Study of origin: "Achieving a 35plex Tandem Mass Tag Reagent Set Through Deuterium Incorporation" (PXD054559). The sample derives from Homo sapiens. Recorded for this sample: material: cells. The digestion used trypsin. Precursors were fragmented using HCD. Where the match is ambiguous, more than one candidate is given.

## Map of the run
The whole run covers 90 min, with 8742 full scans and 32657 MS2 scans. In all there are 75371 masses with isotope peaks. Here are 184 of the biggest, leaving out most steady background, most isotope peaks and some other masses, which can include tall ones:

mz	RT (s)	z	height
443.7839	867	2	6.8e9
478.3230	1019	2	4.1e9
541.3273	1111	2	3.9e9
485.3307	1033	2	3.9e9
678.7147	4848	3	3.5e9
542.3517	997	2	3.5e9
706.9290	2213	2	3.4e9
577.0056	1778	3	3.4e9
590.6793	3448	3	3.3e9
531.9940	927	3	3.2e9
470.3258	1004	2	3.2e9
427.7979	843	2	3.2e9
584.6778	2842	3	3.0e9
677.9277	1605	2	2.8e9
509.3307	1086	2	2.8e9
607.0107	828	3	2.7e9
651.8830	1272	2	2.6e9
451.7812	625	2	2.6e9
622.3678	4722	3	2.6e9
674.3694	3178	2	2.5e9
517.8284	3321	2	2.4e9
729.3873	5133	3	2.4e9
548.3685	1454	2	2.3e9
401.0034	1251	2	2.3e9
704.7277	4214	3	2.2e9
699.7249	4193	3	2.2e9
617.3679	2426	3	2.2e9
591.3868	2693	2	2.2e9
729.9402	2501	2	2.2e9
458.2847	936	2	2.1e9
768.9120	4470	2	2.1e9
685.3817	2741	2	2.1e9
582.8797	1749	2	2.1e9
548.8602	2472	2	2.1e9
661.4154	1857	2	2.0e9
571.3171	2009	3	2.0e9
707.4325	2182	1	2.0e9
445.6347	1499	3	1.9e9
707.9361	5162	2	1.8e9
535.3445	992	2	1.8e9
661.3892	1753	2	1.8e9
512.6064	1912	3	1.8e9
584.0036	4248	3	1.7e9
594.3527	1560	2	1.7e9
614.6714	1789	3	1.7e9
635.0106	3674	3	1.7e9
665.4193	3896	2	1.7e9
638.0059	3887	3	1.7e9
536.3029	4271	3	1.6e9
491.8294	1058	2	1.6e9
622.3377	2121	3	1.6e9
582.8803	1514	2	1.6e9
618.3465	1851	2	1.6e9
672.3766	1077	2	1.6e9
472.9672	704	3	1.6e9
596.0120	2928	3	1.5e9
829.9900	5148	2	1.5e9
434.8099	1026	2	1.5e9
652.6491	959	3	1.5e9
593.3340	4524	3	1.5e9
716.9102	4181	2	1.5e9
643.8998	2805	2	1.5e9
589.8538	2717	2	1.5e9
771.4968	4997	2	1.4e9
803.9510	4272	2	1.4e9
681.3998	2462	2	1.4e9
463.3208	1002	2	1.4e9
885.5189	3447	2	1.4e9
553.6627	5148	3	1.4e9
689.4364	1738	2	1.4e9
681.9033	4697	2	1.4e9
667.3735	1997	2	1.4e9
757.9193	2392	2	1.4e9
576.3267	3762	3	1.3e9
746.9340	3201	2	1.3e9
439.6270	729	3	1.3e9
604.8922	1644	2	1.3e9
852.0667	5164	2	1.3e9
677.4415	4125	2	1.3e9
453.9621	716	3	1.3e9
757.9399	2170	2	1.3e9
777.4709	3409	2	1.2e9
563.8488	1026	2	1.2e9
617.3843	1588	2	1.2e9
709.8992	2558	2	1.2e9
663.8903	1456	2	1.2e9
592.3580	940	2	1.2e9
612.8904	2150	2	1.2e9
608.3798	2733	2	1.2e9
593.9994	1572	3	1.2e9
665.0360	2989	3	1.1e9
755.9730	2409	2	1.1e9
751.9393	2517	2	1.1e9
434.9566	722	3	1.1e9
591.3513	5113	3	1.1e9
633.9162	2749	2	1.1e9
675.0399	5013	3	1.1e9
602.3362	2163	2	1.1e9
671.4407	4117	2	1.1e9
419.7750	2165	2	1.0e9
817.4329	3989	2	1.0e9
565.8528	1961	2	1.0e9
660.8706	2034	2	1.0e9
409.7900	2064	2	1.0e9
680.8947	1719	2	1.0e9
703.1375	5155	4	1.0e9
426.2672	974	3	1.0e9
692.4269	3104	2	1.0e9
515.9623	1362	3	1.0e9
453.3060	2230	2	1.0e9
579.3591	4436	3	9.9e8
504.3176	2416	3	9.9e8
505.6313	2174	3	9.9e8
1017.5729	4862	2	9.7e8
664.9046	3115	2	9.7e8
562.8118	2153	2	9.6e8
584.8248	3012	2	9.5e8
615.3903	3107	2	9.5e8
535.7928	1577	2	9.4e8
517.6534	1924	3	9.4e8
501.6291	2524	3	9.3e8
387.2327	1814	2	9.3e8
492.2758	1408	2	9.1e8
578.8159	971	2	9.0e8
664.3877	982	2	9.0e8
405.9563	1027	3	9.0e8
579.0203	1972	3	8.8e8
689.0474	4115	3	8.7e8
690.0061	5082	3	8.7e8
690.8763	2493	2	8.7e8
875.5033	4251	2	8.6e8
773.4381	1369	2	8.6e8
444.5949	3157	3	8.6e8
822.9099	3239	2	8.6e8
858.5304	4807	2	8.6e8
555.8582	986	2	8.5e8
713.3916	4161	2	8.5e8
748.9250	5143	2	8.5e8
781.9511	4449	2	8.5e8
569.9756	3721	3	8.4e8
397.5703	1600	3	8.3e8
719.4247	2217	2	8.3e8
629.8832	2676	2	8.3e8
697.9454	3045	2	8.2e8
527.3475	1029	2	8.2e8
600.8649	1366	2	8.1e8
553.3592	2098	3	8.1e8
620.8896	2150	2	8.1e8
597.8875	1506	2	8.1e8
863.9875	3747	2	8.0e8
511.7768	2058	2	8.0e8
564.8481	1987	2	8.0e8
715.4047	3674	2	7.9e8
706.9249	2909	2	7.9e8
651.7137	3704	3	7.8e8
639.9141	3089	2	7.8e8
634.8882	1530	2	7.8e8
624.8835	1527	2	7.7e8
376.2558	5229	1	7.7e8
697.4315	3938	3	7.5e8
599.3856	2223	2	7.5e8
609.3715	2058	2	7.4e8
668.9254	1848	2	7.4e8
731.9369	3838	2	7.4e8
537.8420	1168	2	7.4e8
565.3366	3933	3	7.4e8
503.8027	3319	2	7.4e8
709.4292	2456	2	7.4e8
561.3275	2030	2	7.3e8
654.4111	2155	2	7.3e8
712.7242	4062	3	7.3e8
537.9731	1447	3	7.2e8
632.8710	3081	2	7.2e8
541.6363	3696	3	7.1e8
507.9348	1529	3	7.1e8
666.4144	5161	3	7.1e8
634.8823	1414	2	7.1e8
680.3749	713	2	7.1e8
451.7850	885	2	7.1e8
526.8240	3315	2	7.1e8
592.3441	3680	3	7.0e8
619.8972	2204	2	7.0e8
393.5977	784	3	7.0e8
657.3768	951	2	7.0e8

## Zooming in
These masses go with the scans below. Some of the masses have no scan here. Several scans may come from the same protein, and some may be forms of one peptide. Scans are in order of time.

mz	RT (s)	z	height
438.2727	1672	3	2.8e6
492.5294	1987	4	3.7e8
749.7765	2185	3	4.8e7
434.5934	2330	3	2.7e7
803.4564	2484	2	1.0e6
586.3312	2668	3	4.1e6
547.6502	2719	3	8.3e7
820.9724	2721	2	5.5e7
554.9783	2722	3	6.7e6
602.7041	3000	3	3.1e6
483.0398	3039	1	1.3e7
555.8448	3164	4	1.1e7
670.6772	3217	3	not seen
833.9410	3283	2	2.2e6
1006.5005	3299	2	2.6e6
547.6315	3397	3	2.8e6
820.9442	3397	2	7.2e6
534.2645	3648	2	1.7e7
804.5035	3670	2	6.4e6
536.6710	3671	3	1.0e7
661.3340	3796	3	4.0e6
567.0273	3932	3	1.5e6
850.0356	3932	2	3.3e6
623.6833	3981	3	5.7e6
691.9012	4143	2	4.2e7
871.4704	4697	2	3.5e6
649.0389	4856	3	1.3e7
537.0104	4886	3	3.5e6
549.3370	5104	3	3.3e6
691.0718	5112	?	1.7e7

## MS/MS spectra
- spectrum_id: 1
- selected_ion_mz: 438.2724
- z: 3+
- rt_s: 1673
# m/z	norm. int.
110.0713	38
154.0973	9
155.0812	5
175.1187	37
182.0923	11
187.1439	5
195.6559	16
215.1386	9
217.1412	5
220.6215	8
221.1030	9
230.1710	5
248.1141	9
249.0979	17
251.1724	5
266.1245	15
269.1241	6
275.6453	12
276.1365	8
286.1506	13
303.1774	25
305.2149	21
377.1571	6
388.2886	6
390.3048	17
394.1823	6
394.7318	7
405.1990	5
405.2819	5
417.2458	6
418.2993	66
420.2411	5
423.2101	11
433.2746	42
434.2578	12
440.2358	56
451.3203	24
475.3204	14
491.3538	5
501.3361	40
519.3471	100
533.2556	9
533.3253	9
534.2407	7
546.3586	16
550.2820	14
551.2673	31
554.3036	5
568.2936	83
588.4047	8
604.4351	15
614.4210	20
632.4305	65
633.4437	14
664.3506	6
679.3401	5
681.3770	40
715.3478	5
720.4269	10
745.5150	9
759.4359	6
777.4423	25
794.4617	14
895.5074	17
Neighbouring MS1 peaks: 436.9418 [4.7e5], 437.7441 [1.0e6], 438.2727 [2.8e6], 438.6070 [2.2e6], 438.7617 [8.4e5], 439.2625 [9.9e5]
Fragment ions: y1 +R = 175.1187, y2 +Q = 303.1774, y3 +H = 440.2358, y3 2+ = 220.6215, y4 +Q = 568.2936, y5 +I = 681.3770, y6 +L = 794.4617, y7 +T = 895.5074, b1 +(+304.21)-I = 418.2993, b2 +T = 519.3471, b3 +L = 632.4305, b4 +I = 745.5150, y2-NH3 = 286.1506, y3-NH3 = 423.2101, y4-H2O = 550.2820, y4-NH3 = 551.2673, y4-NH3 2+ = 276.1365, y5-NH3 = 664.3506, y6-NH3 = 777.4423, b2-H2O = 501.3361, b3-H2O = 614.4210, a1 = 390.3048, a2 = 491.3538, a3 = 604.4351, TL-CO internal = 187.1439, TL internal = 215.1386, QH internal = 266.1245, QHQ internal = 394.1823, Imm-H = 110.0713, intact tag = 305.2149
Matches:
- (+304.21)-ITLIQHQR, probability 99%

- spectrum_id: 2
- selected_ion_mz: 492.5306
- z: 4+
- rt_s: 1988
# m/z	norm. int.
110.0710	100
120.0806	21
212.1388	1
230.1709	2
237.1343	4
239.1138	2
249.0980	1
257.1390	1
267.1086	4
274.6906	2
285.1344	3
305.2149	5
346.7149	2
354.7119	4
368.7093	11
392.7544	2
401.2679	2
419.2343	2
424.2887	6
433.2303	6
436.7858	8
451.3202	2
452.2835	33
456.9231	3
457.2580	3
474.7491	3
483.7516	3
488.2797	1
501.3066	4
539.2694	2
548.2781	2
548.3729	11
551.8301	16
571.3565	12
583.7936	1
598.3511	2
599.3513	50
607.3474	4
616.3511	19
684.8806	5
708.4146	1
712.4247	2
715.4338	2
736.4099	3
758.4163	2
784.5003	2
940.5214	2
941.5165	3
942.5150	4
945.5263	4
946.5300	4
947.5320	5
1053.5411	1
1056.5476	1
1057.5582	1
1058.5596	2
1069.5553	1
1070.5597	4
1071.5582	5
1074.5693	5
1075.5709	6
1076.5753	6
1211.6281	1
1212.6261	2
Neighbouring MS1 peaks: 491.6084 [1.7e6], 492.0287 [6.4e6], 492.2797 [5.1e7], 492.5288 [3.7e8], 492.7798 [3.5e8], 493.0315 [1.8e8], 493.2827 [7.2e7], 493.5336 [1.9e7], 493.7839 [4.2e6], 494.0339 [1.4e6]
Fragment ions: y1 +K(+304.21) = 451.3202, y2 +P = 548.3729, y2 2+ = 274.6906, y4 2+ +PR = 401.2679, y5 2+ +A = 436.7858, y6 2+ +E = 501.3066, y7 2+ +T = 551.8301, y8 2+ +E = 616.3511, y9 2+ +H = 684.8806, y9 3+ = 456.9231, y10 2+ +F = 758.4163, b1 +(+304.21)-F = 452.2835, b2 +F = 599.3513, b3 +H = 736.4099, b3 2+ = 368.7093, b4 2+ +E = 433.2303, b5 2+ +T = 483.7516, b6 2+ +E = 548.2781, b7 2+ +A = 583.7936, y4-NH3 = 784.5003, y4-NH3 2+ = 392.7544, y8-H2O 2+ = 607.3474, b5-H2O 2+ = 474.7491, b6-H2O 2+ = 539.2694, a1 = 424.2887, a2 = 571.3565, a3 = 708.4146, HE-CO internal = 239.1138, HE-H2O internal = 249.0980, FH-CO internal = 257.1390, HE internal = 267.1086, FH internal = 285.1344, Imm-H = 110.0710, Imm-F = 120.0806, intact tag = 305.2149, y9 3+ isotope = 457.2580
Matches:
- (+304.21)-FFHETEAPRPK(+304.21), probability 99%

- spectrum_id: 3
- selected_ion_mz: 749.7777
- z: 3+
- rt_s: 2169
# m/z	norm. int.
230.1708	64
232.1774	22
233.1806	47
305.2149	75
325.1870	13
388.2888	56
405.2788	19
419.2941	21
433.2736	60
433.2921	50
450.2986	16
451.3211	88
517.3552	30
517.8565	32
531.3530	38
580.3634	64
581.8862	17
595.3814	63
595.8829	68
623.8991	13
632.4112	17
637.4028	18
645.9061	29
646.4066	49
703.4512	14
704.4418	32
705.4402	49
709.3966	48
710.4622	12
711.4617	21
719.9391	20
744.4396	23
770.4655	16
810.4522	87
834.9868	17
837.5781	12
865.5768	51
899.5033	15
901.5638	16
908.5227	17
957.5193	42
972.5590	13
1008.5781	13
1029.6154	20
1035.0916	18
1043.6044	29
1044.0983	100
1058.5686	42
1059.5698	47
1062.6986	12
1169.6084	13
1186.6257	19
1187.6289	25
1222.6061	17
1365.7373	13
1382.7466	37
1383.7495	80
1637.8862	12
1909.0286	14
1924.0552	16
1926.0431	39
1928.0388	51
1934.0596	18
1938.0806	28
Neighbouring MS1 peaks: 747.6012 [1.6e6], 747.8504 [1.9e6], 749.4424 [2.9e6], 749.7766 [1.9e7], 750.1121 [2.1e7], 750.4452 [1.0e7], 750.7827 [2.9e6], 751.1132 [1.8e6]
Fragment ions: y1 +K(+304.21) = 451.3211, y2 +E = 580.3634, y4 +TE = 810.4522, y5 +F = 957.5193, y6 +T = 1058.5686, y7 +Q = 1186.6257, y9 +PV = 1382.7466, b1 +(+304.21)-Q = 433.2736, b2 +K(+304.21) = 865.5768, b2 2+ = 433.2921, b4 2+ +PV = 531.3530, b5 2+ +Q = 595.3814, b6 2+ +T = 645.9061, y7-NH3 = 1169.6084, a1 = 405.2788, a2 = 837.5781, PVQ internal = 325.1870, intact tag = 305.2149, b5 2+ isotope = 595.8829, y6 isotope = 1059.5698, y7 isotope = 1187.6289
Matches:
- (+304.21)-QK(+304.21)PVQTFTEEK(+304.21), probability 99%

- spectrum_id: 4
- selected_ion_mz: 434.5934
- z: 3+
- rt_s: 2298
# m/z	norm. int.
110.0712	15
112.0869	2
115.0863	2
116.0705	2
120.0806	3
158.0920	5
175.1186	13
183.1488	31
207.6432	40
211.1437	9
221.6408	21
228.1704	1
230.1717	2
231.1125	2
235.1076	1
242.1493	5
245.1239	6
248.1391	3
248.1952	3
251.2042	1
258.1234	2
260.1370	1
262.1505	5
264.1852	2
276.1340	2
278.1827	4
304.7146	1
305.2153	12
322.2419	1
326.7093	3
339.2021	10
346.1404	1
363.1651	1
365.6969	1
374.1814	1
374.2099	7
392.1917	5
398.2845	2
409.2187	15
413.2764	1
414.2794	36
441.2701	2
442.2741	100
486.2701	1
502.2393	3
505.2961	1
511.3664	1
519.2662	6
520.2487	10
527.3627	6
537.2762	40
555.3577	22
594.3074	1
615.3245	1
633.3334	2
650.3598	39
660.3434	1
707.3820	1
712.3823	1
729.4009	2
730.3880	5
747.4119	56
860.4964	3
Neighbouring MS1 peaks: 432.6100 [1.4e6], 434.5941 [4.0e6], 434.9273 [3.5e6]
Fragment ions: y1 +R = 175.1186, y2 +S = 262.1505, y3 +F = 409.2187, y4 +Q = 537.2762, y5 +L = 650.3598, y6 +P = 747.4119, y6 2+ = 374.2099, y7 +L = 860.4964, b1 +(+304.21)-H = 442.2741, b1 2+ = 221.6408, b2 +L = 555.3577, b2 2+ = 278.1827, b3 2+ +P = 326.7093, y1-NH3 = 158.0920, y2-NH3 = 245.1239, y3-NH3 = 392.1917, y4-H2O = 519.2662, y4-NH3 = 520.2487, y4-H2O 2+ = 260.1370, y5-NH3 = 633.3334, y6-H2O = 729.4009, y6-NH3 = 730.3880, y6-NH3 2+ = 365.6969, a1 = 414.2794, a2 = 527.3627, LP-CO internal = 183.1488, LP internal = 211.1437, FS internal = 235.1076, LQ internal = 242.1493, QF-CO internal = 248.1391, QF internal = 276.1340, PLQ internal = 339.2021, QFS internal = 363.1651, PLQF internal = 486.2701, Imm-H = 110.0712, Imm-R-NH3 = 112.0869, Imm-F = 120.0806, intact tag = 305.2153
Matches:
- (+304.21)-HLPLQFSR, probability 99%

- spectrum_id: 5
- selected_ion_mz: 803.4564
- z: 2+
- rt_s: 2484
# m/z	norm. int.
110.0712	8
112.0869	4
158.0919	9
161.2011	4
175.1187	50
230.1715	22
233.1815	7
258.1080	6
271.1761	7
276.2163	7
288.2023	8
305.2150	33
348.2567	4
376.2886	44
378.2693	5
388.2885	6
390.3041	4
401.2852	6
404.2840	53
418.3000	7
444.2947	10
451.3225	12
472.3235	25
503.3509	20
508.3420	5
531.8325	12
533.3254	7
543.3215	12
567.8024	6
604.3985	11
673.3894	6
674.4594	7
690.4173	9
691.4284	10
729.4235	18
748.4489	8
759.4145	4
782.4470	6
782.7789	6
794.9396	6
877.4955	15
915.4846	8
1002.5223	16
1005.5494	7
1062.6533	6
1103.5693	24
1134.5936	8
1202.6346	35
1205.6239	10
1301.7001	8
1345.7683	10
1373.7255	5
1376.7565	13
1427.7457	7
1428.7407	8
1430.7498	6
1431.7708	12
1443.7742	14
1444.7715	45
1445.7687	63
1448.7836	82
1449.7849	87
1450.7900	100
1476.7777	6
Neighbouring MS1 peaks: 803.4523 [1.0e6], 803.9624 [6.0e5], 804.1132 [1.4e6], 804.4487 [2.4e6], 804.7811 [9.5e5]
Fragment ions: y1 +R = 175.1187, y2 +L = 288.2023, y3 +I = 401.2852, y4 +A = 472.3235, y6 +QE = 729.4235, y8 +GE = 915.4846, y9 +S = 1002.5223, y10 +T = 1103.5693, y11 +V = 1202.6346, b1 +(+304.21)-V = 404.2840, b2 +V = 503.3509, b3 +T = 604.3985, b4 +S = 691.4284, b5 +G = 748.4489, b6 +E = 877.4955, b7 +Q = 1005.5494, b8 +E = 1134.5936, b9 +A = 1205.6239, y1-NH3 = 158.0919, y2-NH3 = 271.1761, b10-NH3 = 1301.7001, a1 = 376.2886, precursor-NH3 2+ = 794.9396, Imm-R-NH3 = 112.0869, intact tag = 305.2150
Matches:
- (+304.21)-VVTSGEQEAILR, probability 90%

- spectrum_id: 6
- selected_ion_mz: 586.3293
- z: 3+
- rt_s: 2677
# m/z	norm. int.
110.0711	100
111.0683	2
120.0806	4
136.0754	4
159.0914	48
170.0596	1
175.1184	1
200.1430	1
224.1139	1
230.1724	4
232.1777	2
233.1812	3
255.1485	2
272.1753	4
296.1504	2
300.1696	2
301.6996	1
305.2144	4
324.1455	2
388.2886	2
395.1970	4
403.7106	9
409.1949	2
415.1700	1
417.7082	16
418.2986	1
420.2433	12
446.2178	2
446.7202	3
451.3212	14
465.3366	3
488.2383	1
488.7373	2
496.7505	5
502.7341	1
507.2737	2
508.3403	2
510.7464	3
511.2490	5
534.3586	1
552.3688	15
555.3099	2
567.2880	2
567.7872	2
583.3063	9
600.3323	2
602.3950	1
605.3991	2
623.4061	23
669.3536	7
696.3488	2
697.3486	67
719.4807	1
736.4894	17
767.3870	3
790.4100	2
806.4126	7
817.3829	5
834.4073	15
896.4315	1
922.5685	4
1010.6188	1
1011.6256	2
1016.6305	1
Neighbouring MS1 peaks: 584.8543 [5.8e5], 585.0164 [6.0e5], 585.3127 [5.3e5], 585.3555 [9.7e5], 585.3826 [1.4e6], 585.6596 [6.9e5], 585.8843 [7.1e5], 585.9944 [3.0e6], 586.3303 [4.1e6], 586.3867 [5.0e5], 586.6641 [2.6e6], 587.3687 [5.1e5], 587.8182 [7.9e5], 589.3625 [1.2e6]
Fragment ions: y1 +K(+304.21) = 451.3212, y2 +T = 552.3688, y3 +A = 623.4061, y4 +L = 736.4894, y5 +W = 922.5685, b1 +(+304.21)-D = 420.2433, b2 +Y = 583.3063, b3 +N = 697.3486, b4 +H = 834.4073, b4 2+ = 417.7082, b5 2+ +W = 510.7464, b6 2+ +L = 567.2880, y2-H2O = 534.3586, y3-H2O = 605.3991, b4-NH3 = 817.3829, b4-NH3 2+ = 409.1949, a2 = 555.3099, a3 = 669.3536, a4 = 806.4126, WL-CO internal = 272.1753, HW-CO internal = 296.1504, WL internal = 300.1696, HW internal = 324.1455, YNH internal = 415.1700, Imm-H = 110.0711, Imm-Y = 136.0754, Imm-W = 159.0914, intact tag = 305.2144, b5 2+ isotope = 511.2490, b6 2+ isotope = 567.7872
Matches:
- (+304.21)-DYNHWLATK(+304.21) selected as M+1, probability 99%

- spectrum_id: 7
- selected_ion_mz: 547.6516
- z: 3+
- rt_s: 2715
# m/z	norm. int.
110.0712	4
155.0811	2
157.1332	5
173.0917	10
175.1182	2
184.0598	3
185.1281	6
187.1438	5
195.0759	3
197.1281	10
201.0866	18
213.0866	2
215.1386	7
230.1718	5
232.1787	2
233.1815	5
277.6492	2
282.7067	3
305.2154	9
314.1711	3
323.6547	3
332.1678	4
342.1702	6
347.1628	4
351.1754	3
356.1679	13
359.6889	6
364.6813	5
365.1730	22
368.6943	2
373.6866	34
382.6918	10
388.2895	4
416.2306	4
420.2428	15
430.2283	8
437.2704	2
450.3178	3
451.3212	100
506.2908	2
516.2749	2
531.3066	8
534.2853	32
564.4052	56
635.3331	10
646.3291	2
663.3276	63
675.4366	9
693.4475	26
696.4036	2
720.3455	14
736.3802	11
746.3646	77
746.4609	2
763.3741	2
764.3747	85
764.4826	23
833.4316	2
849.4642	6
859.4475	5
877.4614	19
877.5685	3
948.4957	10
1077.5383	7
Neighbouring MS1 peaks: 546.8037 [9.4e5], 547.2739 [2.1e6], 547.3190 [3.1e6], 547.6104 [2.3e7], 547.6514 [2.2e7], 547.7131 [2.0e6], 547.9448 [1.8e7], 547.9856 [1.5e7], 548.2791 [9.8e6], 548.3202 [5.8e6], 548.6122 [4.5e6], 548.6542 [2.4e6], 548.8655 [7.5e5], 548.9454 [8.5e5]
Fragment ions: y1 +K(+304.21) = 451.3212, y2 +L = 564.4052, y2 2+ = 282.7067, y3 +E = 693.4475, y4 +A = 764.4826, y5 +L = 877.5685, b1 +(+304.21)-D = 420.2428, b2 +N = 534.2853, b3 +E = 663.3276, b4 +T = 764.3747, b5 +L = 877.4614, b6 +A = 948.4957, b7 +E = 1077.5383, y3-H2O = 675.4366, b2-H2O = 516.2749, b4-H2O = 746.3646, b5-H2O = 859.4475, a2 = 506.2908, a3 = 635.3331, a4 = 736.3802, a5 = 849.4642, LA-CO internal = 157.1332, AE-CO internal = 173.0917, LA internal = 185.1281, TL-CO internal = 187.1438, TL-H2O internal = 197.1281, AE internal = 201.0866, TL internal = 215.1386, LAE internal = 314.1711, intact tag = 305.2154
Matches:
- (+304.21)-DNETLAELK(+304.21), probability 99%

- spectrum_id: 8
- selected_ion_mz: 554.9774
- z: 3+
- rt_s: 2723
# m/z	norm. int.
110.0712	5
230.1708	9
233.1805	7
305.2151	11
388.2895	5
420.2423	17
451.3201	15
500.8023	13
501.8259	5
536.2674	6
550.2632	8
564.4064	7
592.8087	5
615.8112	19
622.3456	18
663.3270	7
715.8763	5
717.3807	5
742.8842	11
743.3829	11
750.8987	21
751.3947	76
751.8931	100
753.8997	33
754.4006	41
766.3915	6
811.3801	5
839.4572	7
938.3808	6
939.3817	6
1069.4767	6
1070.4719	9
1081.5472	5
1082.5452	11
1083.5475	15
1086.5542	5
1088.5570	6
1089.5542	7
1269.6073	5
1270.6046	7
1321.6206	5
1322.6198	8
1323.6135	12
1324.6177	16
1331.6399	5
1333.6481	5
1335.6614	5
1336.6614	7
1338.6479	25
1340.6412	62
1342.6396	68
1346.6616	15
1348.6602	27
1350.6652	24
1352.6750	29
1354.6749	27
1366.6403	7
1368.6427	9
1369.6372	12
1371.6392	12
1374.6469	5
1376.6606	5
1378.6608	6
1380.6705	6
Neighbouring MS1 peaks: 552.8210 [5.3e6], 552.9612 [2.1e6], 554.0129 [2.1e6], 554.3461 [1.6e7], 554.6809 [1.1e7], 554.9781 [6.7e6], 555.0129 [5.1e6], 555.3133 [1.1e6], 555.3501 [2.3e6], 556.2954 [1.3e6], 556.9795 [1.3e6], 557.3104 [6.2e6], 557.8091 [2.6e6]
Fragment ions: y1 +K(+304.21) = 451.3201, y2 +L = 564.4064, y6 2+ = 500.8023, y8 2+ +NE = 622.3456, b1 +(+304.21)-D = 420.2423, b3 +NE = 663.3270, intact tag = 305.2151
Matches:
- (+304.21)-DNETLAELK(+304.21) + a sodium ion in place of a proton (+21.982 Da) (site open), probability 25%

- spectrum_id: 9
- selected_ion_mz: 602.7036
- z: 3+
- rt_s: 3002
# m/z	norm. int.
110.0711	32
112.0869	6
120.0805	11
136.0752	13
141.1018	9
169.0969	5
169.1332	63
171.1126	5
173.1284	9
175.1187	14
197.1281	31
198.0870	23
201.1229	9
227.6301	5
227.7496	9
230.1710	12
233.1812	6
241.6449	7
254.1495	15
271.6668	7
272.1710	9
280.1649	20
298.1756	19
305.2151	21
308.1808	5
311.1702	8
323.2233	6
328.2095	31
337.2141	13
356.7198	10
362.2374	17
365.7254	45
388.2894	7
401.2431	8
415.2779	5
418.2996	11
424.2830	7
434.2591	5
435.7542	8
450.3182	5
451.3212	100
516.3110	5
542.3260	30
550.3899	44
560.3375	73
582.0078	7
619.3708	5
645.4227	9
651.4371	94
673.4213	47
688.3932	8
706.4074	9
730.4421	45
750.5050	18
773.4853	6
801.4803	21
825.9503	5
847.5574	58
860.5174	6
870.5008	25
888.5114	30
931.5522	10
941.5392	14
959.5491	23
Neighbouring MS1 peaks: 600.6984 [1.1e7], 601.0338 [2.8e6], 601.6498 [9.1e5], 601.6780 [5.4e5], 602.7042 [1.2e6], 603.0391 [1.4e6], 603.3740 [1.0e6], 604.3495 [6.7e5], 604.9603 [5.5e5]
Fragment ions: y1 +K(+304.21) = 451.3212, y2 +V = 550.3899, y3 +T = 651.4371, y4 +V = 750.5050, y5 +P = 847.5574, y5 2+ = 424.2830, b1 +(+304.21)-G = 362.2374, b3 +PT = 560.3375, b4 +L = 673.4213, b5 +G = 730.4421, b6 +A = 801.4803, b7 +S = 888.5114, b8 +A = 959.5491, y5-H2O 2+ = 415.2779, b3-H2O = 542.3260, b7-H2O = 870.5008, b8-H2O = 941.5392, a4 = 645.4227, a6 = 773.4853, a7 = 860.5174, a8 = 931.5522, AP-CO internal = 141.1018, AP internal = 169.0969, PV-CO internal = 169.1332, LG internal = 171.1126, VT-CO internal = 173.1284, PV internal = 197.1281, VT internal = 201.1229, PVT-H2O internal = 280.1649, PVT internal = 298.1756, intact tag = 305.2151
Matches:
- (+304.21)-GPTLGASAPVTVK(+304.21), probability 99%

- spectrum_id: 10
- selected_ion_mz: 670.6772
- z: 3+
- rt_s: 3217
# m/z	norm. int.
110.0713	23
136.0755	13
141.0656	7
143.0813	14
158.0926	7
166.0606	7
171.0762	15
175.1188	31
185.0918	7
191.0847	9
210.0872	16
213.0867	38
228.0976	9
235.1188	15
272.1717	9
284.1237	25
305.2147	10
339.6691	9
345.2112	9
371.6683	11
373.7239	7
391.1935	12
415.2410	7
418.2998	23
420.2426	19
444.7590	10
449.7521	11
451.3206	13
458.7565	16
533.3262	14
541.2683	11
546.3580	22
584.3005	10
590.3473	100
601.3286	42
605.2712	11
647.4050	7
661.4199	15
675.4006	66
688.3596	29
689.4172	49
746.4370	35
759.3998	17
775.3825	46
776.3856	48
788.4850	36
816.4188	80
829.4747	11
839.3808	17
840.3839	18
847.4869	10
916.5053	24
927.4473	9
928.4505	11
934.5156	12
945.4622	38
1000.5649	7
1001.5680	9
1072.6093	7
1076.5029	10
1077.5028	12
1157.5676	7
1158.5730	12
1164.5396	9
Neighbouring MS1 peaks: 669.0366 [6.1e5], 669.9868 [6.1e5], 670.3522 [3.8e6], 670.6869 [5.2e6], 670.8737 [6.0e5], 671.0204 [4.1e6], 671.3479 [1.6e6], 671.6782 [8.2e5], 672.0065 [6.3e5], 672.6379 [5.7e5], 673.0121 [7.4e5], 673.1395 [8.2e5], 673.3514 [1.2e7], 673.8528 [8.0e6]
Fragment ions: y1 +R = 175.1188, y3 +SE = 391.1935, y5 +PL = 601.3286, y6 +S = 688.3596, y7 +A = 759.3998, y8 +G = 816.4188, y9 +E = 945.4622, y10 +M = 1076.5029, b1 +(+304.21)-D = 420.2426, b2 +L = 533.3262, b3 +G = 590.3473, b4 +V = 689.4172, b5 +G = 746.4370, b6 +T = 847.4869, b7 +S = 934.5156, y1-NH3 = 158.0926, y5-NH3 = 584.3005, y9-H2O = 927.4473, b6-H2O = 829.4747, b7-H2O = 916.5053, a4 = 661.4199, SP internal = 185.0918, intact tag = 305.2147, y10 isotope = 1077.5028
Matches:
- (+304.21)-DLGVGTSMEGASPLSER, probability 99%
Likely interfering peptide: (+304.21)-LQELPDAVPHGEM(+15.99)PR [z=3] - y2 = 272.1717, b2 = 546.3580, y5 = 605.2712, b3 = 675.4006, b4 = 788.4850, y7 = 839.3808, b6 = 1000.5649

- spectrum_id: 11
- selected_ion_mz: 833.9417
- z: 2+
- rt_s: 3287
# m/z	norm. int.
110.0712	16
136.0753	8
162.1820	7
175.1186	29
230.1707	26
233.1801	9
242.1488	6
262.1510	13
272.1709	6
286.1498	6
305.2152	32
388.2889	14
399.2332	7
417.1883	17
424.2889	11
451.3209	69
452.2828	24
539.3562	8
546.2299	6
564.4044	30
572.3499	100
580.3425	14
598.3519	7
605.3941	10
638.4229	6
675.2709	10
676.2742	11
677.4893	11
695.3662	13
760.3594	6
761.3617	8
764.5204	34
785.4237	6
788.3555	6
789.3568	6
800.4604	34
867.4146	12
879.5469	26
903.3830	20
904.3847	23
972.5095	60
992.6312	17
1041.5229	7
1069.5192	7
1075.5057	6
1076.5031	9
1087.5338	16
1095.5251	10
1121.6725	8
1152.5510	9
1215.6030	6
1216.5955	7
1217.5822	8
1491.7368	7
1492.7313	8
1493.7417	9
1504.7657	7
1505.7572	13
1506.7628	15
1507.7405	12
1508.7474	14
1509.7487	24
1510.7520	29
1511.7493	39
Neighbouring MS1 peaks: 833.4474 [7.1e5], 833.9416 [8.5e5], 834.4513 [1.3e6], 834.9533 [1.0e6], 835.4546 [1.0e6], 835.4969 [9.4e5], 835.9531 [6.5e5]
Fragment ions: y1 +R = 175.1186, y5 = 572.3499, y7 +ID = 800.4604, y9 +GD = 972.5095, y10 +N(+0.98) = 1087.5338, y11 +Q = 1215.6030, b1 +(+304.21)-F = 452.2828, b2 +Q = 580.3425, b3 +N(+0.98) = 695.3662, b5 +GD = 867.4146, b7 +ID = 1095.5251, b8 +G = 1152.5510, y2-NH3 = 286.1498, y3-NH3 = 399.2332, y10-H2O = 1069.5192, a1 = 424.2889, intact tag = 305.2152
Matches:
- (+304.21)-FQN(+0.98)GDIDGVLQR, probability 99%

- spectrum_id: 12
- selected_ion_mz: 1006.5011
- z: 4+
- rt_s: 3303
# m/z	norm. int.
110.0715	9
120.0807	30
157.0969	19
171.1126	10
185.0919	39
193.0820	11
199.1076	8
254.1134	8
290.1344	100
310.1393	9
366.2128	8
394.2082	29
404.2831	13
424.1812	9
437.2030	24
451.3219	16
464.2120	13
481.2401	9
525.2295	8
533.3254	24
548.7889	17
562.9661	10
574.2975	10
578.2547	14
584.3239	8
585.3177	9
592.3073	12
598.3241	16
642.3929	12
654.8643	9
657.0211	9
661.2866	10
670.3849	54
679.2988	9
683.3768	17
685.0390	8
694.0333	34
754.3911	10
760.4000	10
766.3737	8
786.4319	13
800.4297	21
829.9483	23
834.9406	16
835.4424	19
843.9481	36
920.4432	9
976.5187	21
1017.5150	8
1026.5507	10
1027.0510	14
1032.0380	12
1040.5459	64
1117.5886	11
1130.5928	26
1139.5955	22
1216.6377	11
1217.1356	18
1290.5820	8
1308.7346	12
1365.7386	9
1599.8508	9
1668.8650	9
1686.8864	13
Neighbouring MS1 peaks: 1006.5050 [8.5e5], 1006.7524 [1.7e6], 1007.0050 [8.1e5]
Fragment ions: y2 +SS = 193.0820, y3 +P = 290.1344, y4 +F = 437.2030, b1 +(+304.21)-V = 404.2831, b2 +E = 533.3254, b3 +H = 670.3849, b8 2+ = 548.7889, b9 2+ +V = 598.3241, b10 +L = 1308.7346, b10 2+ = 654.8643, b11 +G = 1365.7386, b11 2+ = 683.3768, b13 +PH = 1599.8508, b13 2+ = 800.4297, b14 +S = 1686.8864, b14 2+ = 843.9481, b14 3+ = 562.9661, b17 2+ +PPA = 976.5187, b18 2+ +Q = 1040.5459, b18 3+ = 694.0333, b20 2+ +PT = 1139.5955, b22 2+ +PG = 1216.6377, b14-H2O = 1668.8650, b14-H2O 2+ = 834.9406, b14-NH3 2+ = 835.4424, b18-NH3 2+ = 1032.0380, b20-H2O 2+ = 1130.5928, a3 = 642.3929, GV internal = 157.0969, LG internal = 171.1126, SP internal = 185.0919, PT internal = 199.1076, PPD internal = 310.1393, PPAQ internal = 394.2082, PPDN internal = 424.1812, PGPPD internal = 464.2120, PPDNT internal = 525.2295, PGPPDN internal = 578.2547, PPAQPT internal = 592.3073, Imm-H = 110.0715, Imm-F = 120.0807, b22 2+ isotope = 1217.1356
Matches:
- (+304.21)-VEHPNGTGVLGPHSPPAQPTPGPPDNTLQETGTFPSS selected as M+1, probability 70%
- (+304.21)-VEHPNGTGVLGPHSPPAQPTPGPPDN(+0.98)TLQETGTFPSS, probability 15%
Either deamidation, or the instrument picked a heavier isotope.

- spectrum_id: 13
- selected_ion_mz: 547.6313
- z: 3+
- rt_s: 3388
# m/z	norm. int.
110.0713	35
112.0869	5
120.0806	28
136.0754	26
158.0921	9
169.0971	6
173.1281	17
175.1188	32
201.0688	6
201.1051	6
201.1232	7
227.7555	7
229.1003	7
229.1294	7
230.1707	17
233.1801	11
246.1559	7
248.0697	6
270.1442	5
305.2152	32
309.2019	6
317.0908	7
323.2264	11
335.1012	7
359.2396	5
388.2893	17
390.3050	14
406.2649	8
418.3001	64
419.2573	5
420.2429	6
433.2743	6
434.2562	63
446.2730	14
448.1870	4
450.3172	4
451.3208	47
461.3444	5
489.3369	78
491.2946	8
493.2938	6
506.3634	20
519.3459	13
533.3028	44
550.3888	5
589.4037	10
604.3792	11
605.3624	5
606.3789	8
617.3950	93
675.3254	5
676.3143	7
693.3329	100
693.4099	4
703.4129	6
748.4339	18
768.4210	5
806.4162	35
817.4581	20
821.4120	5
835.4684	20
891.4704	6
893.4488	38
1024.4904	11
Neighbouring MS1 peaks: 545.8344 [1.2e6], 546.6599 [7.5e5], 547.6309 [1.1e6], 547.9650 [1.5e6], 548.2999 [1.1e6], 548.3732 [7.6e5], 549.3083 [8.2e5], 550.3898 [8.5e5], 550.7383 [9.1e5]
Fragment ions: y1 +R = 175.1188, y2 +A = 246.1559, y3 +L = 359.2396, y4 +S = 446.2730, y5 +S = 533.3028, y6 +C(+57.02) = 693.3329, y7 +I = 806.4162, y8 +S = 893.4488, y9 +M = 1024.4904, b1 +(+304.21)-L = 418.3001, b2 +A = 489.3369, b3 +Q = 617.3950, b4 +M = 748.4339, b5 +S = 835.4684, y1-NH3 = 158.0921, y2-NH3 = 229.1294, y6-H2O = 675.3254, y6-NH3 = 676.3143, b5-H2O = 817.4581, a1 = 390.3050, a2 = 461.3444, a3 = 589.4037, SI-CO internal = 173.1281, SI internal = 201.1232, C(+57.02)S internal = 248.0697, C(+57.02)SS-H2O internal = 317.0908, C(+57.02)SS internal = 335.1012, SIC(+57.02)S internal = 448.1870, Imm-R-NH3 = 112.0869, intact tag = 305.2152
Matches:
- (+304.21)-LAQMSIC(+57.02)SSLAR, probability 99%

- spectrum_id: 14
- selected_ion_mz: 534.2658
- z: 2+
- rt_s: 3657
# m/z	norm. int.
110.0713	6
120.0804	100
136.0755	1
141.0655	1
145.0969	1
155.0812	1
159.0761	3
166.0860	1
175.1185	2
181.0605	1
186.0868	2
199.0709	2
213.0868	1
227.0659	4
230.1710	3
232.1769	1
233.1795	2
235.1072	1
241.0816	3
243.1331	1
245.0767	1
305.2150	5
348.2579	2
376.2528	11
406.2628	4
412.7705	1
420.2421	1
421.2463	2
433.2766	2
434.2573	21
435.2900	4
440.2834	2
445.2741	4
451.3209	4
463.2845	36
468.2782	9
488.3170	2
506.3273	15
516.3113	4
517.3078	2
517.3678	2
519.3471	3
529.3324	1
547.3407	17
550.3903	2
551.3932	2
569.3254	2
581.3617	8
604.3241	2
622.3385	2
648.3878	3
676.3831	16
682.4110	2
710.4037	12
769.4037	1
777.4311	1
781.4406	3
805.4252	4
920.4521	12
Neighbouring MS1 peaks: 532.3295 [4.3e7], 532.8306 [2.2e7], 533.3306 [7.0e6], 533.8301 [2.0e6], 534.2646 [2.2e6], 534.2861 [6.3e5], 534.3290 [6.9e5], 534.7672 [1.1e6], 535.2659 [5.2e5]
Fragment ions: -
Matches: unknown

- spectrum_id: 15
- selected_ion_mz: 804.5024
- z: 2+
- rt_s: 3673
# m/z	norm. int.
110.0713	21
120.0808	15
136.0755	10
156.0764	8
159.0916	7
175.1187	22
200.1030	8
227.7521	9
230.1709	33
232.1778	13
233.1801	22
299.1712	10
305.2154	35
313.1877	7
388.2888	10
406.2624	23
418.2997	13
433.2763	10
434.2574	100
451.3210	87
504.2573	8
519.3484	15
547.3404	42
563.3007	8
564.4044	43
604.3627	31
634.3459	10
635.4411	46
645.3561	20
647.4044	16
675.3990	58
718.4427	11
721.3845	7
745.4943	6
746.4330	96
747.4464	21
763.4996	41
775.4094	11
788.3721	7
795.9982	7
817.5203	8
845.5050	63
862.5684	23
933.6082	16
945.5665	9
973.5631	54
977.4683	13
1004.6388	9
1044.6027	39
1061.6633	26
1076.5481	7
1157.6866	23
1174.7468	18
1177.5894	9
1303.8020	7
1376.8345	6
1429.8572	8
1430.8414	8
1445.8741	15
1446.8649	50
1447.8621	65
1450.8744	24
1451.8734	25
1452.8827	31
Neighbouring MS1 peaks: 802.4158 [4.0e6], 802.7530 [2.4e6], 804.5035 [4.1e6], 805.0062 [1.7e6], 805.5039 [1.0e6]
Fragment ions: y1 +K(+304.21) = 451.3210, y2 +L = 564.4044, y3 +A = 635.4411, y4 +Q = 763.4996, y5 +V = 862.5684, y6 +A = 933.6082, y7 +A = 1004.6388, y8 +G = 1061.6633, y9 +I = 1174.7468, b1 +(+304.21)-E = 434.2574, b2 +I = 547.3404, b3 +G = 604.3627, b4 +A = 675.3990, b5 +A = 746.4330, b6 +V = 845.5050, b7 +Q = 973.5631, b8 +A = 1044.6027, b9 +L = 1157.6866, y4-H2O = 745.4943, a1 = 406.2624, a2 = 519.3484, a4 = 647.4044, a5 = 718.4427, a7 = 945.5665, QA internal = 200.1030, AVQ internal = 299.1712, QAL internal = 313.1877, intact tag = 305.2154
Matches:
- (+304.21)-EIGAAVQALK(+304.21), probability 99%

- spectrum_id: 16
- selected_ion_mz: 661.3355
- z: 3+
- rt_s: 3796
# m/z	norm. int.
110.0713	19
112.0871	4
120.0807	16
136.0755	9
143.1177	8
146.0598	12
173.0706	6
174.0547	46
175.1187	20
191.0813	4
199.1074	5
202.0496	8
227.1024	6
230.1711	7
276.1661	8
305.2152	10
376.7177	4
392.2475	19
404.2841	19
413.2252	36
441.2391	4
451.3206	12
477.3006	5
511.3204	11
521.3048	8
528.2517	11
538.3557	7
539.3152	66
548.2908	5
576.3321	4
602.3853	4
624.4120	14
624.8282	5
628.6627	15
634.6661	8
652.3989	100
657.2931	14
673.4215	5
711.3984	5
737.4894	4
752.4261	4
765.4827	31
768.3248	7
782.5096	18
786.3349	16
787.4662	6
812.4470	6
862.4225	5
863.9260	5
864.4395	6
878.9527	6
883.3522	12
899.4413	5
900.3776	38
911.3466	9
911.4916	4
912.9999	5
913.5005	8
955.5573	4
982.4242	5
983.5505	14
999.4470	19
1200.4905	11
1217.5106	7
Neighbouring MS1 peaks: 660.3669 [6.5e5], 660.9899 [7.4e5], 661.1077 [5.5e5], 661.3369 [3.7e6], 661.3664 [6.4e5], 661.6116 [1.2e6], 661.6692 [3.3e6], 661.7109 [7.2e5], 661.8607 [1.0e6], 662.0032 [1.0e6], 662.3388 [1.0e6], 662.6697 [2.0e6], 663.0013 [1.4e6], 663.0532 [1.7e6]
Fragment ions: y1 +R = 175.1187, y2 +T = 276.1661, y3 +H = 413.2252, y4 +D = 528.2517, y5 +E = 657.2931, y6 +E = 786.3349, y7 +N = 900.3776, y8 +V = 999.4470, y9 +W(+31.99) = 1217.5106, b1 +(+304.21)-S = 392.2475, b2 +F = 539.3152, b3 +L = 652.3989, b4 +I = 765.4827, b5 +W(+31.99) = 983.5505, y6-H2O = 768.3248, y7-NH3 = 883.3522, y8-NH3 = 982.4242, y9-NH3 = 1200.4905, b2-H2O = 521.3048, a2 = 511.3204, a4 = 737.4894, a5 = 955.5573, Imm-H = 110.0713, Imm-R-NH3 = 112.0871, Imm-F = 120.0807, intact tag = 305.2152
Matches:
- (+304.21)-SFLIW(+31.99)VNEEDHTR, probability 90%

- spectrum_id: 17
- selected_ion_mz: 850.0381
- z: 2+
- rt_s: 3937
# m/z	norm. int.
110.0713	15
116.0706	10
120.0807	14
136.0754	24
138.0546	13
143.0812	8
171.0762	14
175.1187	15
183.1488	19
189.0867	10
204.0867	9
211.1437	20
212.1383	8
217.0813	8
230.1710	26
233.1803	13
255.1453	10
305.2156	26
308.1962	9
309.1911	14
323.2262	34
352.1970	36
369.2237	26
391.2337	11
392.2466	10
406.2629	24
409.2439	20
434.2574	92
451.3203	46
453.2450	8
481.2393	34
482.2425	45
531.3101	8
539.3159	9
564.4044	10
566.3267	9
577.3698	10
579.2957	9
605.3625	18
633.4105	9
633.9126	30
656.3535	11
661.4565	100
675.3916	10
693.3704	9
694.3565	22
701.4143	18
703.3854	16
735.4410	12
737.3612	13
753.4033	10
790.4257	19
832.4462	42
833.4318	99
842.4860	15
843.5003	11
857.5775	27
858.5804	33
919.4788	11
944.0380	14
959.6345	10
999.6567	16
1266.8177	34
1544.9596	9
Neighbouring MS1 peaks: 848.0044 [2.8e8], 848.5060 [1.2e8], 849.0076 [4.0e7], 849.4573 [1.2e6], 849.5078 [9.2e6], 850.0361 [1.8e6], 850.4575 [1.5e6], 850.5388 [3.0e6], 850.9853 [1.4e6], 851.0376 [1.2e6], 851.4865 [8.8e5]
Fragment ions: y1 +K(+304.21) = 451.3203, y2 +L = 564.4044, y3 +P = 661.4565, y5 +PV = 857.5775, y9 2+ = 633.4105, b1 +(+304.21)-E = 434.2574, b2 +P = 531.3101, a1 = 406.2629, PPL internal = 308.1962, PPLT internal = 409.2439, PPLTPV internal = 605.3625, intact tag = 305.2156
Matches:
- (+304.21)-EPPLTPVPLK(+304.21), probability 99%

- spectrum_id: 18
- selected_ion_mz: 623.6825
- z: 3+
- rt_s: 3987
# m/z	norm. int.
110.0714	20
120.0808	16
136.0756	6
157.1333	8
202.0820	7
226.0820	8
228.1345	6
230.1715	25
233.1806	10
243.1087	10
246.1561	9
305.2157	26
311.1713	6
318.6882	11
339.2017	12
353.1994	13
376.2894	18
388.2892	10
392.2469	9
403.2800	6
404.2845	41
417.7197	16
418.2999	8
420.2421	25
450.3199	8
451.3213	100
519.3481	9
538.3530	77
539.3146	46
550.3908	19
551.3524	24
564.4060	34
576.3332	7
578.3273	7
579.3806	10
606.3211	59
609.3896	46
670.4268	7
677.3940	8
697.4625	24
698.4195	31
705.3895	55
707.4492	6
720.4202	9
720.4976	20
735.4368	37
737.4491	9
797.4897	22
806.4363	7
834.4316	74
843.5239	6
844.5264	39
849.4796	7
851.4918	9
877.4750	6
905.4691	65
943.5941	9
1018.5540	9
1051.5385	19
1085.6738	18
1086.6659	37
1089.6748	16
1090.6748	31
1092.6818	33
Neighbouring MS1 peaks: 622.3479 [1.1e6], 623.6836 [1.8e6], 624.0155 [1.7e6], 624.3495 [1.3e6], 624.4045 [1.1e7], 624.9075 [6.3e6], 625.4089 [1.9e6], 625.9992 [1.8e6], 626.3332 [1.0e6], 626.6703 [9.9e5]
Fragment ions: y1 +K(+304.21) = 451.3213, y2 +S = 538.3530, y3 +A = 609.3896, y4 +Q = 737.4491, y5 +N = 851.4918, b1 +(+304.21)-D = 420.2421, b2 +W = 606.3211, b3 +V = 705.3895, b4 +E = 834.4316, b5 +A = 905.4691, b6 +L = 1018.5540, y4-NH3 = 720.4202, a1 = 392.2469, a2 = 578.3273, a3 = 677.3940, a4 = 806.4363, a5 = 877.4750, LN internal = 228.1345, NQ internal = 243.1087, intact tag = 305.2157
Matches:
- (+304.21)-DWVEALNQASK(+304.21), probability 99%

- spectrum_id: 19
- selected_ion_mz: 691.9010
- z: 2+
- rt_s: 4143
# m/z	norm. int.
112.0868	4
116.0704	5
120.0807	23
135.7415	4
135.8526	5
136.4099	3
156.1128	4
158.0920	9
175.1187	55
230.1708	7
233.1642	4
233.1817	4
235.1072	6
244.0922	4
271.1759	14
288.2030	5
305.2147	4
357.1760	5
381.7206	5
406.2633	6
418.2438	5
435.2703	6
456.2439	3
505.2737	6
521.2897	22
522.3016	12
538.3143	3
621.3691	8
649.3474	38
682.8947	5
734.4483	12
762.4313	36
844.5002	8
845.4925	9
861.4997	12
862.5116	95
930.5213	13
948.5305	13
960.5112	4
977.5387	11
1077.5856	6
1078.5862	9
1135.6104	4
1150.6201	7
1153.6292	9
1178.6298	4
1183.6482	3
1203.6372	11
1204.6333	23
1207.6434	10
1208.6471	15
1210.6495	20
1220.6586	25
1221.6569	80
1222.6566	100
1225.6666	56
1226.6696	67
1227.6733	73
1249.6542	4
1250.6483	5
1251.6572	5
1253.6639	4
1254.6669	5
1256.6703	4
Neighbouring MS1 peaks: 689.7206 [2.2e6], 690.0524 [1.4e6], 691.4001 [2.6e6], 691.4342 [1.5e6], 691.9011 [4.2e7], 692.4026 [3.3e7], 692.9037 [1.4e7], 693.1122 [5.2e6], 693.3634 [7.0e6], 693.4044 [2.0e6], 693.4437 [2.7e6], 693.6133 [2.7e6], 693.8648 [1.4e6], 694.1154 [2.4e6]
Fragment ions: y1 +R = 175.1187, y2 +L = 288.2030, y3 +F = 435.2703, y4 +S = 522.3016, y5 +V = 621.3691, y6 +L = 734.4483, y7 +Q = 862.5116, y8 +D = 977.5387, b1 +(+304.21)-T = 406.2633, b2 +D = 521.2897, b3 +Q = 649.3474, b4 +L = 762.4313, b5 +V = 861.4997, b6 +S = 948.5305, y1-NH3 = 158.0920, y2-NH3 = 271.1759, y3-NH3 = 418.2438, y4-NH3 = 505.2737, y7-H2O = 844.5002, y7-NH3 = 845.4925, y8-NH3 = 960.5112, b6-H2O = 930.5213, b7-H2O = 1077.5856, precursor-H2O 2+ = 682.8947, SF internal = 235.1072, DQ internal = 244.0922, DQL internal = 357.1760, DQLV internal = 456.2439, Imm-R-NH3 = 112.0868, Imm-F = 120.0807, intact tag = 305.2147
Matches:
- (+304.21)-TDQLVSFLR, probability 99%

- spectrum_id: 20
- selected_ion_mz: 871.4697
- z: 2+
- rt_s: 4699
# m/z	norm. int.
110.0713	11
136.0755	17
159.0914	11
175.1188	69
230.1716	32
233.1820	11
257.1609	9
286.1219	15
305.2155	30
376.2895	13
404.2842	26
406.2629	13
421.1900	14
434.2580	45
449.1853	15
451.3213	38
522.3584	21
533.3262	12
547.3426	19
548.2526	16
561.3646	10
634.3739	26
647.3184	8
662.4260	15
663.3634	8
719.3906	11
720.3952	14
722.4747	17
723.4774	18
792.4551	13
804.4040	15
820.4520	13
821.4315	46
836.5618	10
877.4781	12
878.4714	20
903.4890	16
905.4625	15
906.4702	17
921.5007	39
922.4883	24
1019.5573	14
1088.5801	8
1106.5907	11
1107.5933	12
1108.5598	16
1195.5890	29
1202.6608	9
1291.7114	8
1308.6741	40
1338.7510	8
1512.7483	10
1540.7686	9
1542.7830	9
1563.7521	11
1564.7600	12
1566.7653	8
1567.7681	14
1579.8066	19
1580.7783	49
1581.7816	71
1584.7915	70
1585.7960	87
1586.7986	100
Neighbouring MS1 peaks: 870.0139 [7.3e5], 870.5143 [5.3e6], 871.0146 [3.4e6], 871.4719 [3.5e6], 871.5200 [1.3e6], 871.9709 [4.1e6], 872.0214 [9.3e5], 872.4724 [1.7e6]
Fragment ions: y1 +R = 175.1188, y7 = 821.4315, y8 +T = 922.4883, y9 +W = 1108.5598, y10 +S = 1195.5890, y11 +L = 1308.6741, b1 +(+304.21)-E = 434.2580, b2 +L = 547.3426, b3 +S = 634.3739, b4 +W = 820.4520, b5 +T = 921.5007, y2-NH3 = 257.1609, y7-NH3 = 804.4040, y8-NH3 = 905.4625, b5-H2O = 903.4890, a1 = 406.2629, a4 = 792.4551, PMG internal = 286.1219, PMGY internal = 449.1853, PMGYV internal = 548.2526, PMGYVV internal = 647.3184, Imm-Y = 136.0755, Imm-W = 159.0914, intact tag = 305.2155, y8-NH3 isotope = 906.4702
Matches:
- (+304.21)-ELSWTPMGYVVR, probability 99%

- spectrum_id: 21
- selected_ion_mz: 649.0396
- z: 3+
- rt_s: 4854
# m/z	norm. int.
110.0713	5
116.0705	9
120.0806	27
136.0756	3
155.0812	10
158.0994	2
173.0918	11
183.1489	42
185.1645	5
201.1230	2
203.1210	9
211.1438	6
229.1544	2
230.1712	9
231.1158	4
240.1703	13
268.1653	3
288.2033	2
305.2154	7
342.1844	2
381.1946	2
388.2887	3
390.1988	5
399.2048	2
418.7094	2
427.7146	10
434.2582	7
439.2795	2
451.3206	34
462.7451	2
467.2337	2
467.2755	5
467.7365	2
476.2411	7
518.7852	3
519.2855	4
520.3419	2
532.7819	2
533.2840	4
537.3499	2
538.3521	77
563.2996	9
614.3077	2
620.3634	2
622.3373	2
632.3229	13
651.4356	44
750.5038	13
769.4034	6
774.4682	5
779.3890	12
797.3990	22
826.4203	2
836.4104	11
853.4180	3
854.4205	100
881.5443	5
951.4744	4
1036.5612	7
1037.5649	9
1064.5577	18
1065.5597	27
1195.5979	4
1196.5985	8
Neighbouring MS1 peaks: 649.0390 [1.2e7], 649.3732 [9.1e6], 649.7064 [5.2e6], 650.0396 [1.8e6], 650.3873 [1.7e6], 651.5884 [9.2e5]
Fragment ions: y1 +K(+304.21) = 451.3206, y2 +S = 538.3521, y3 +I = 651.4356, y4 +V = 750.5038, y5 +M = 881.5443, b1 +(+304.21)-E = 434.2582, b2 +E = 563.2996, b4 +SF = 797.3990, b5 +G = 854.4205, b6 +P = 951.4744, b7 +I = 1064.5577, b8 +M = 1195.5979, y2-H2O = 520.3419, b3-H2O = 632.3229, b4-H2O = 779.3890, b5-H2O = 836.4104, a3 = 622.3373, a4 = 769.4034, a5 = 826.4203, a7 = 1036.5612, GP internal = 155.0812, PI-CO internal = 183.1489, IS internal = 201.1230, MV-CO internal = 203.1210, PI internal = 211.1438, MV internal = 231.1158, GPI internal = 268.1653, PIM internal = 342.1844, GPIM internal = 399.2048, Imm-F = 120.0806, intact tag = 305.2154
Matches:
- (+304.21)-EESFGPIMVISK(+304.21), probability 99%

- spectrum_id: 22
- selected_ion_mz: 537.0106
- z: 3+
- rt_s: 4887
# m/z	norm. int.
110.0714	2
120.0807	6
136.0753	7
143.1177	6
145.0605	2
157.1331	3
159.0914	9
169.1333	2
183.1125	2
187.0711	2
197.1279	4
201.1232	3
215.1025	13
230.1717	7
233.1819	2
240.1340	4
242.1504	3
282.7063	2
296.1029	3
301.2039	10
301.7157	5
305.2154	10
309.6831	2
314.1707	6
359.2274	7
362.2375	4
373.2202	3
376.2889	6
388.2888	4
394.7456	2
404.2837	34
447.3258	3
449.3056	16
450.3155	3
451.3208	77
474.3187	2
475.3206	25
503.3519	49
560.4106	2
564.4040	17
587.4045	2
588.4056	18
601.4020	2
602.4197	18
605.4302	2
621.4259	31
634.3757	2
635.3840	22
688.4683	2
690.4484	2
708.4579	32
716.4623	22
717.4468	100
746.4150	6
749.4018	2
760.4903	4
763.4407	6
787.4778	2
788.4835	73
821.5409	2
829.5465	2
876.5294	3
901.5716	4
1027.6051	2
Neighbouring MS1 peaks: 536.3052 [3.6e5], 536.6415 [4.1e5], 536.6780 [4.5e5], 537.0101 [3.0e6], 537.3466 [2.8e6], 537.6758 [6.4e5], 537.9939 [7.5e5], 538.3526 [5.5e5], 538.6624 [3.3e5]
Fragment ions: y1 +K(+304.21) = 451.3208, y2 +L = 564.4040, y2 2+ = 282.7063, y3 +G = 621.4259, y4 +S = 708.4579, y5 +L = 821.5409, b1 +(+304.21)-V = 404.2837, b2 +V = 503.3519, b3 +V = 602.4197, b4 +D = 717.4468, b5 +A = 788.4835, b6 +L = 901.5716, y4-H2O = 690.4484, b8-H2O = 1027.6051, a1 = 376.2889, a5 = 760.4903, SG internal = 145.0605, LS-H2O internal = 183.1125, DA internal = 187.0711, LS internal = 201.1232, VD internal = 215.1025, VVD internal = 314.1707, intact tag = 305.2154
Matches:
- (+304.21)-VVVDALSGLK(+304.21), probability 99%

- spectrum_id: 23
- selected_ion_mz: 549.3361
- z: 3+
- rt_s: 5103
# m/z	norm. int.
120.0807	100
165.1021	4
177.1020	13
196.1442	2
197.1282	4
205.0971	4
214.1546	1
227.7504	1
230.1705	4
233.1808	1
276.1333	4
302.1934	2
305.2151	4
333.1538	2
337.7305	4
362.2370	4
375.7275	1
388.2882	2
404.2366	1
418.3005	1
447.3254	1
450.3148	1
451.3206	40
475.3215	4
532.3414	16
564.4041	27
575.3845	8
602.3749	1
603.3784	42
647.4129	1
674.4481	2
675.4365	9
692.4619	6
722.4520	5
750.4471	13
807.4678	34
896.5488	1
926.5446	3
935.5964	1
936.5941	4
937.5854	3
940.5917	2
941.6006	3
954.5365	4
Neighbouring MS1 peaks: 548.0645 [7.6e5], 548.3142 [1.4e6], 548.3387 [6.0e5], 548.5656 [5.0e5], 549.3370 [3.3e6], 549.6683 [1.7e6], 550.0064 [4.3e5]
Fragment ions: y1 +K(+304.21) = 451.3206, y2 +L = 564.4041, y3 +Q = 692.4619, y5 +GF = 896.5488, b1 +(+304.21)-G = 362.2370, b2 +L = 475.3215, b3 +G = 532.3414, b4 +A = 603.3784, b5 +F = 750.4471, b6 +G = 807.4678, b7 +F = 954.5365, y3-H2O = 674.4481, y3-NH3 = 675.4365, a2 = 447.3254, a4 = 575.3845, a5 = 722.4520, a7 = 926.5446, FG-CO internal = 177.1020, FG internal = 205.0971, FQ internal = 276.1333, GFQ internal = 333.1538, Imm-F = 120.0807, intact tag = 305.2151
Matches:
- (+304.21)-GLGAFGFQLK(+304.21), probability 99%

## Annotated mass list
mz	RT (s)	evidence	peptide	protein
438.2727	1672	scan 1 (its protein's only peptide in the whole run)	(+304.21)-ITLIQHQR	ZNF620 (rests on one peptide)
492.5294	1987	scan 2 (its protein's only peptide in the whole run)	(+304.21)-FFHETEAPRPK(+304.21)	NDUFA6 (rests on one peptide)
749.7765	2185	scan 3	(+304.21)-QK(+304.21)PVQTFTEEK(+304.21)	TMOD3
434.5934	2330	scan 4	(+304.21)-HLPLQFSR	POLA1
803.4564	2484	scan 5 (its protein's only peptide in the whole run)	(+304.21)-VVTSGEQEAILR	ZNF483 (rests on one peptide)
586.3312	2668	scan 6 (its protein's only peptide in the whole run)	(+304.21)-DYNHWLATK(+304.21) selected as M+1	CPS1 (rests on one peptide)
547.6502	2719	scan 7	(+304.21)-DNETLAELK(+304.21)	TMOD3
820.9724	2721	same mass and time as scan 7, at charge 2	(+304.21)-DNETLAELK(+304.21)	TMOD3
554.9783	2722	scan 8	(+304.21)-DNETLAELK(+304.21) with a sodium ion in place of a proton (+21.982 Da) (unlocalised) (only a guess)	TMOD3, if the peptide is right
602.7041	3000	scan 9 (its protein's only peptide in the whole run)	(+304.21)-GPTLGASAPVTVK(+304.21)	MSL2 (rests on one peptide)
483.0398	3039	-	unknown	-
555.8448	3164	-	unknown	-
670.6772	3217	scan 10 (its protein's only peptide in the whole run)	(+304.21)-DLGVGTSMEGASPLSER	FANCE (rests on one peptide)
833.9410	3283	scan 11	(+304.21)-FQN(+0.98)GDIDGVLQR	ALDH1L2
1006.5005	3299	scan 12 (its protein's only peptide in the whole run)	(+304.21)-VEHPNGTGVLGPHSPPAQPTPGPPDNTLQETGTFPSS selected as M+1 (uncertain)	TRMT2A (rests on one peptide)
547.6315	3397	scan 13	(+304.21)-LAQMSIC(+57.02)SSLAR	BPNT1
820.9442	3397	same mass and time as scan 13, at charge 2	(+304.21)-LAQMSIC(+57.02)SSLAR	BPNT1
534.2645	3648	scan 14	unknown	-
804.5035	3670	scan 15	(+304.21)-EIGAAVQALK(+304.21)	PLEKHA2
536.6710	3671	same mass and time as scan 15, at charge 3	(+304.21)-EIGAAVQALK(+304.21)	PLEKHA2
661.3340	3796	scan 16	(+304.21)-SFLIW(+31.99)VNEEDHTR	CKMT1A
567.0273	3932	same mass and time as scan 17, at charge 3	(+304.21)-EPPLTPVPLK(+304.21)	POLA1
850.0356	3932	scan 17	(+304.21)-EPPLTPVPLK(+304.21)	POLA1
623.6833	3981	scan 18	(+304.21)-DWVEALNQASK(+304.21)	PLEKHA2
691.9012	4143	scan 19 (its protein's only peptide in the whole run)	(+304.21)-TDQLVSFLR	PPP6R1 (rests on one peptide)
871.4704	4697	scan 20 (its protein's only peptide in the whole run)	(+304.21)-ELSWTPMGYVVR	SECISBP2 (rests on one peptide)
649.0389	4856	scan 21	(+304.21)-EESFGPIMVISK(+304.21)	ALDH1L2
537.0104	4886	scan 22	(+304.21)-VVVDALSGLK(+304.21)	CKMT1A
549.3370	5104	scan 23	(+304.21)-GLGAFGFQLK(+304.21)	BPNT1
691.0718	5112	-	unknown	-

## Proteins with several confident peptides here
- Scans 3 and 7: 2 peptides of Tropomodulin-3 (TMOD3, Q9NYL9). These scans cover residues 102-112 and 281-289 of its 352 residues. Scan 8 may belong here too.
- Scans 4 and 17: 2 peptides of DNA polymerase alpha catalytic subunit (POLA1, P09884). These scans cover residues 215-224 and 1359-1366 of its 1462 residues.
- Scans 11 and 21: 2 peptides of Mitochondrial 10-formyltetrahydrofolate dehydrogenase (ALDH1L2, Q3SY69). These scans cover residues 824-847 of its 923 residues.
- Scans 13 and 23: 2 peptides of 3'(2'),5'-bisphosphate nucleotidase 1 (BPNT1, O95861). These scans cover residues 53-64 and 174-183 of its 308 residues.
- Scans 15 and 18: 2 peptides of Pleckstrin homology domain-containing family A member 2 (PLEKHA2, Q9HB19). These scans cover residues 103-113 and 292-301 of its 425 residues.
- Scans 16 and 22: 2 peptides of Creatine kinase U-type, mitochondrial (CKMT1A, P12532). These scans cover residues 190-199 and 257-269 of its 417 residues.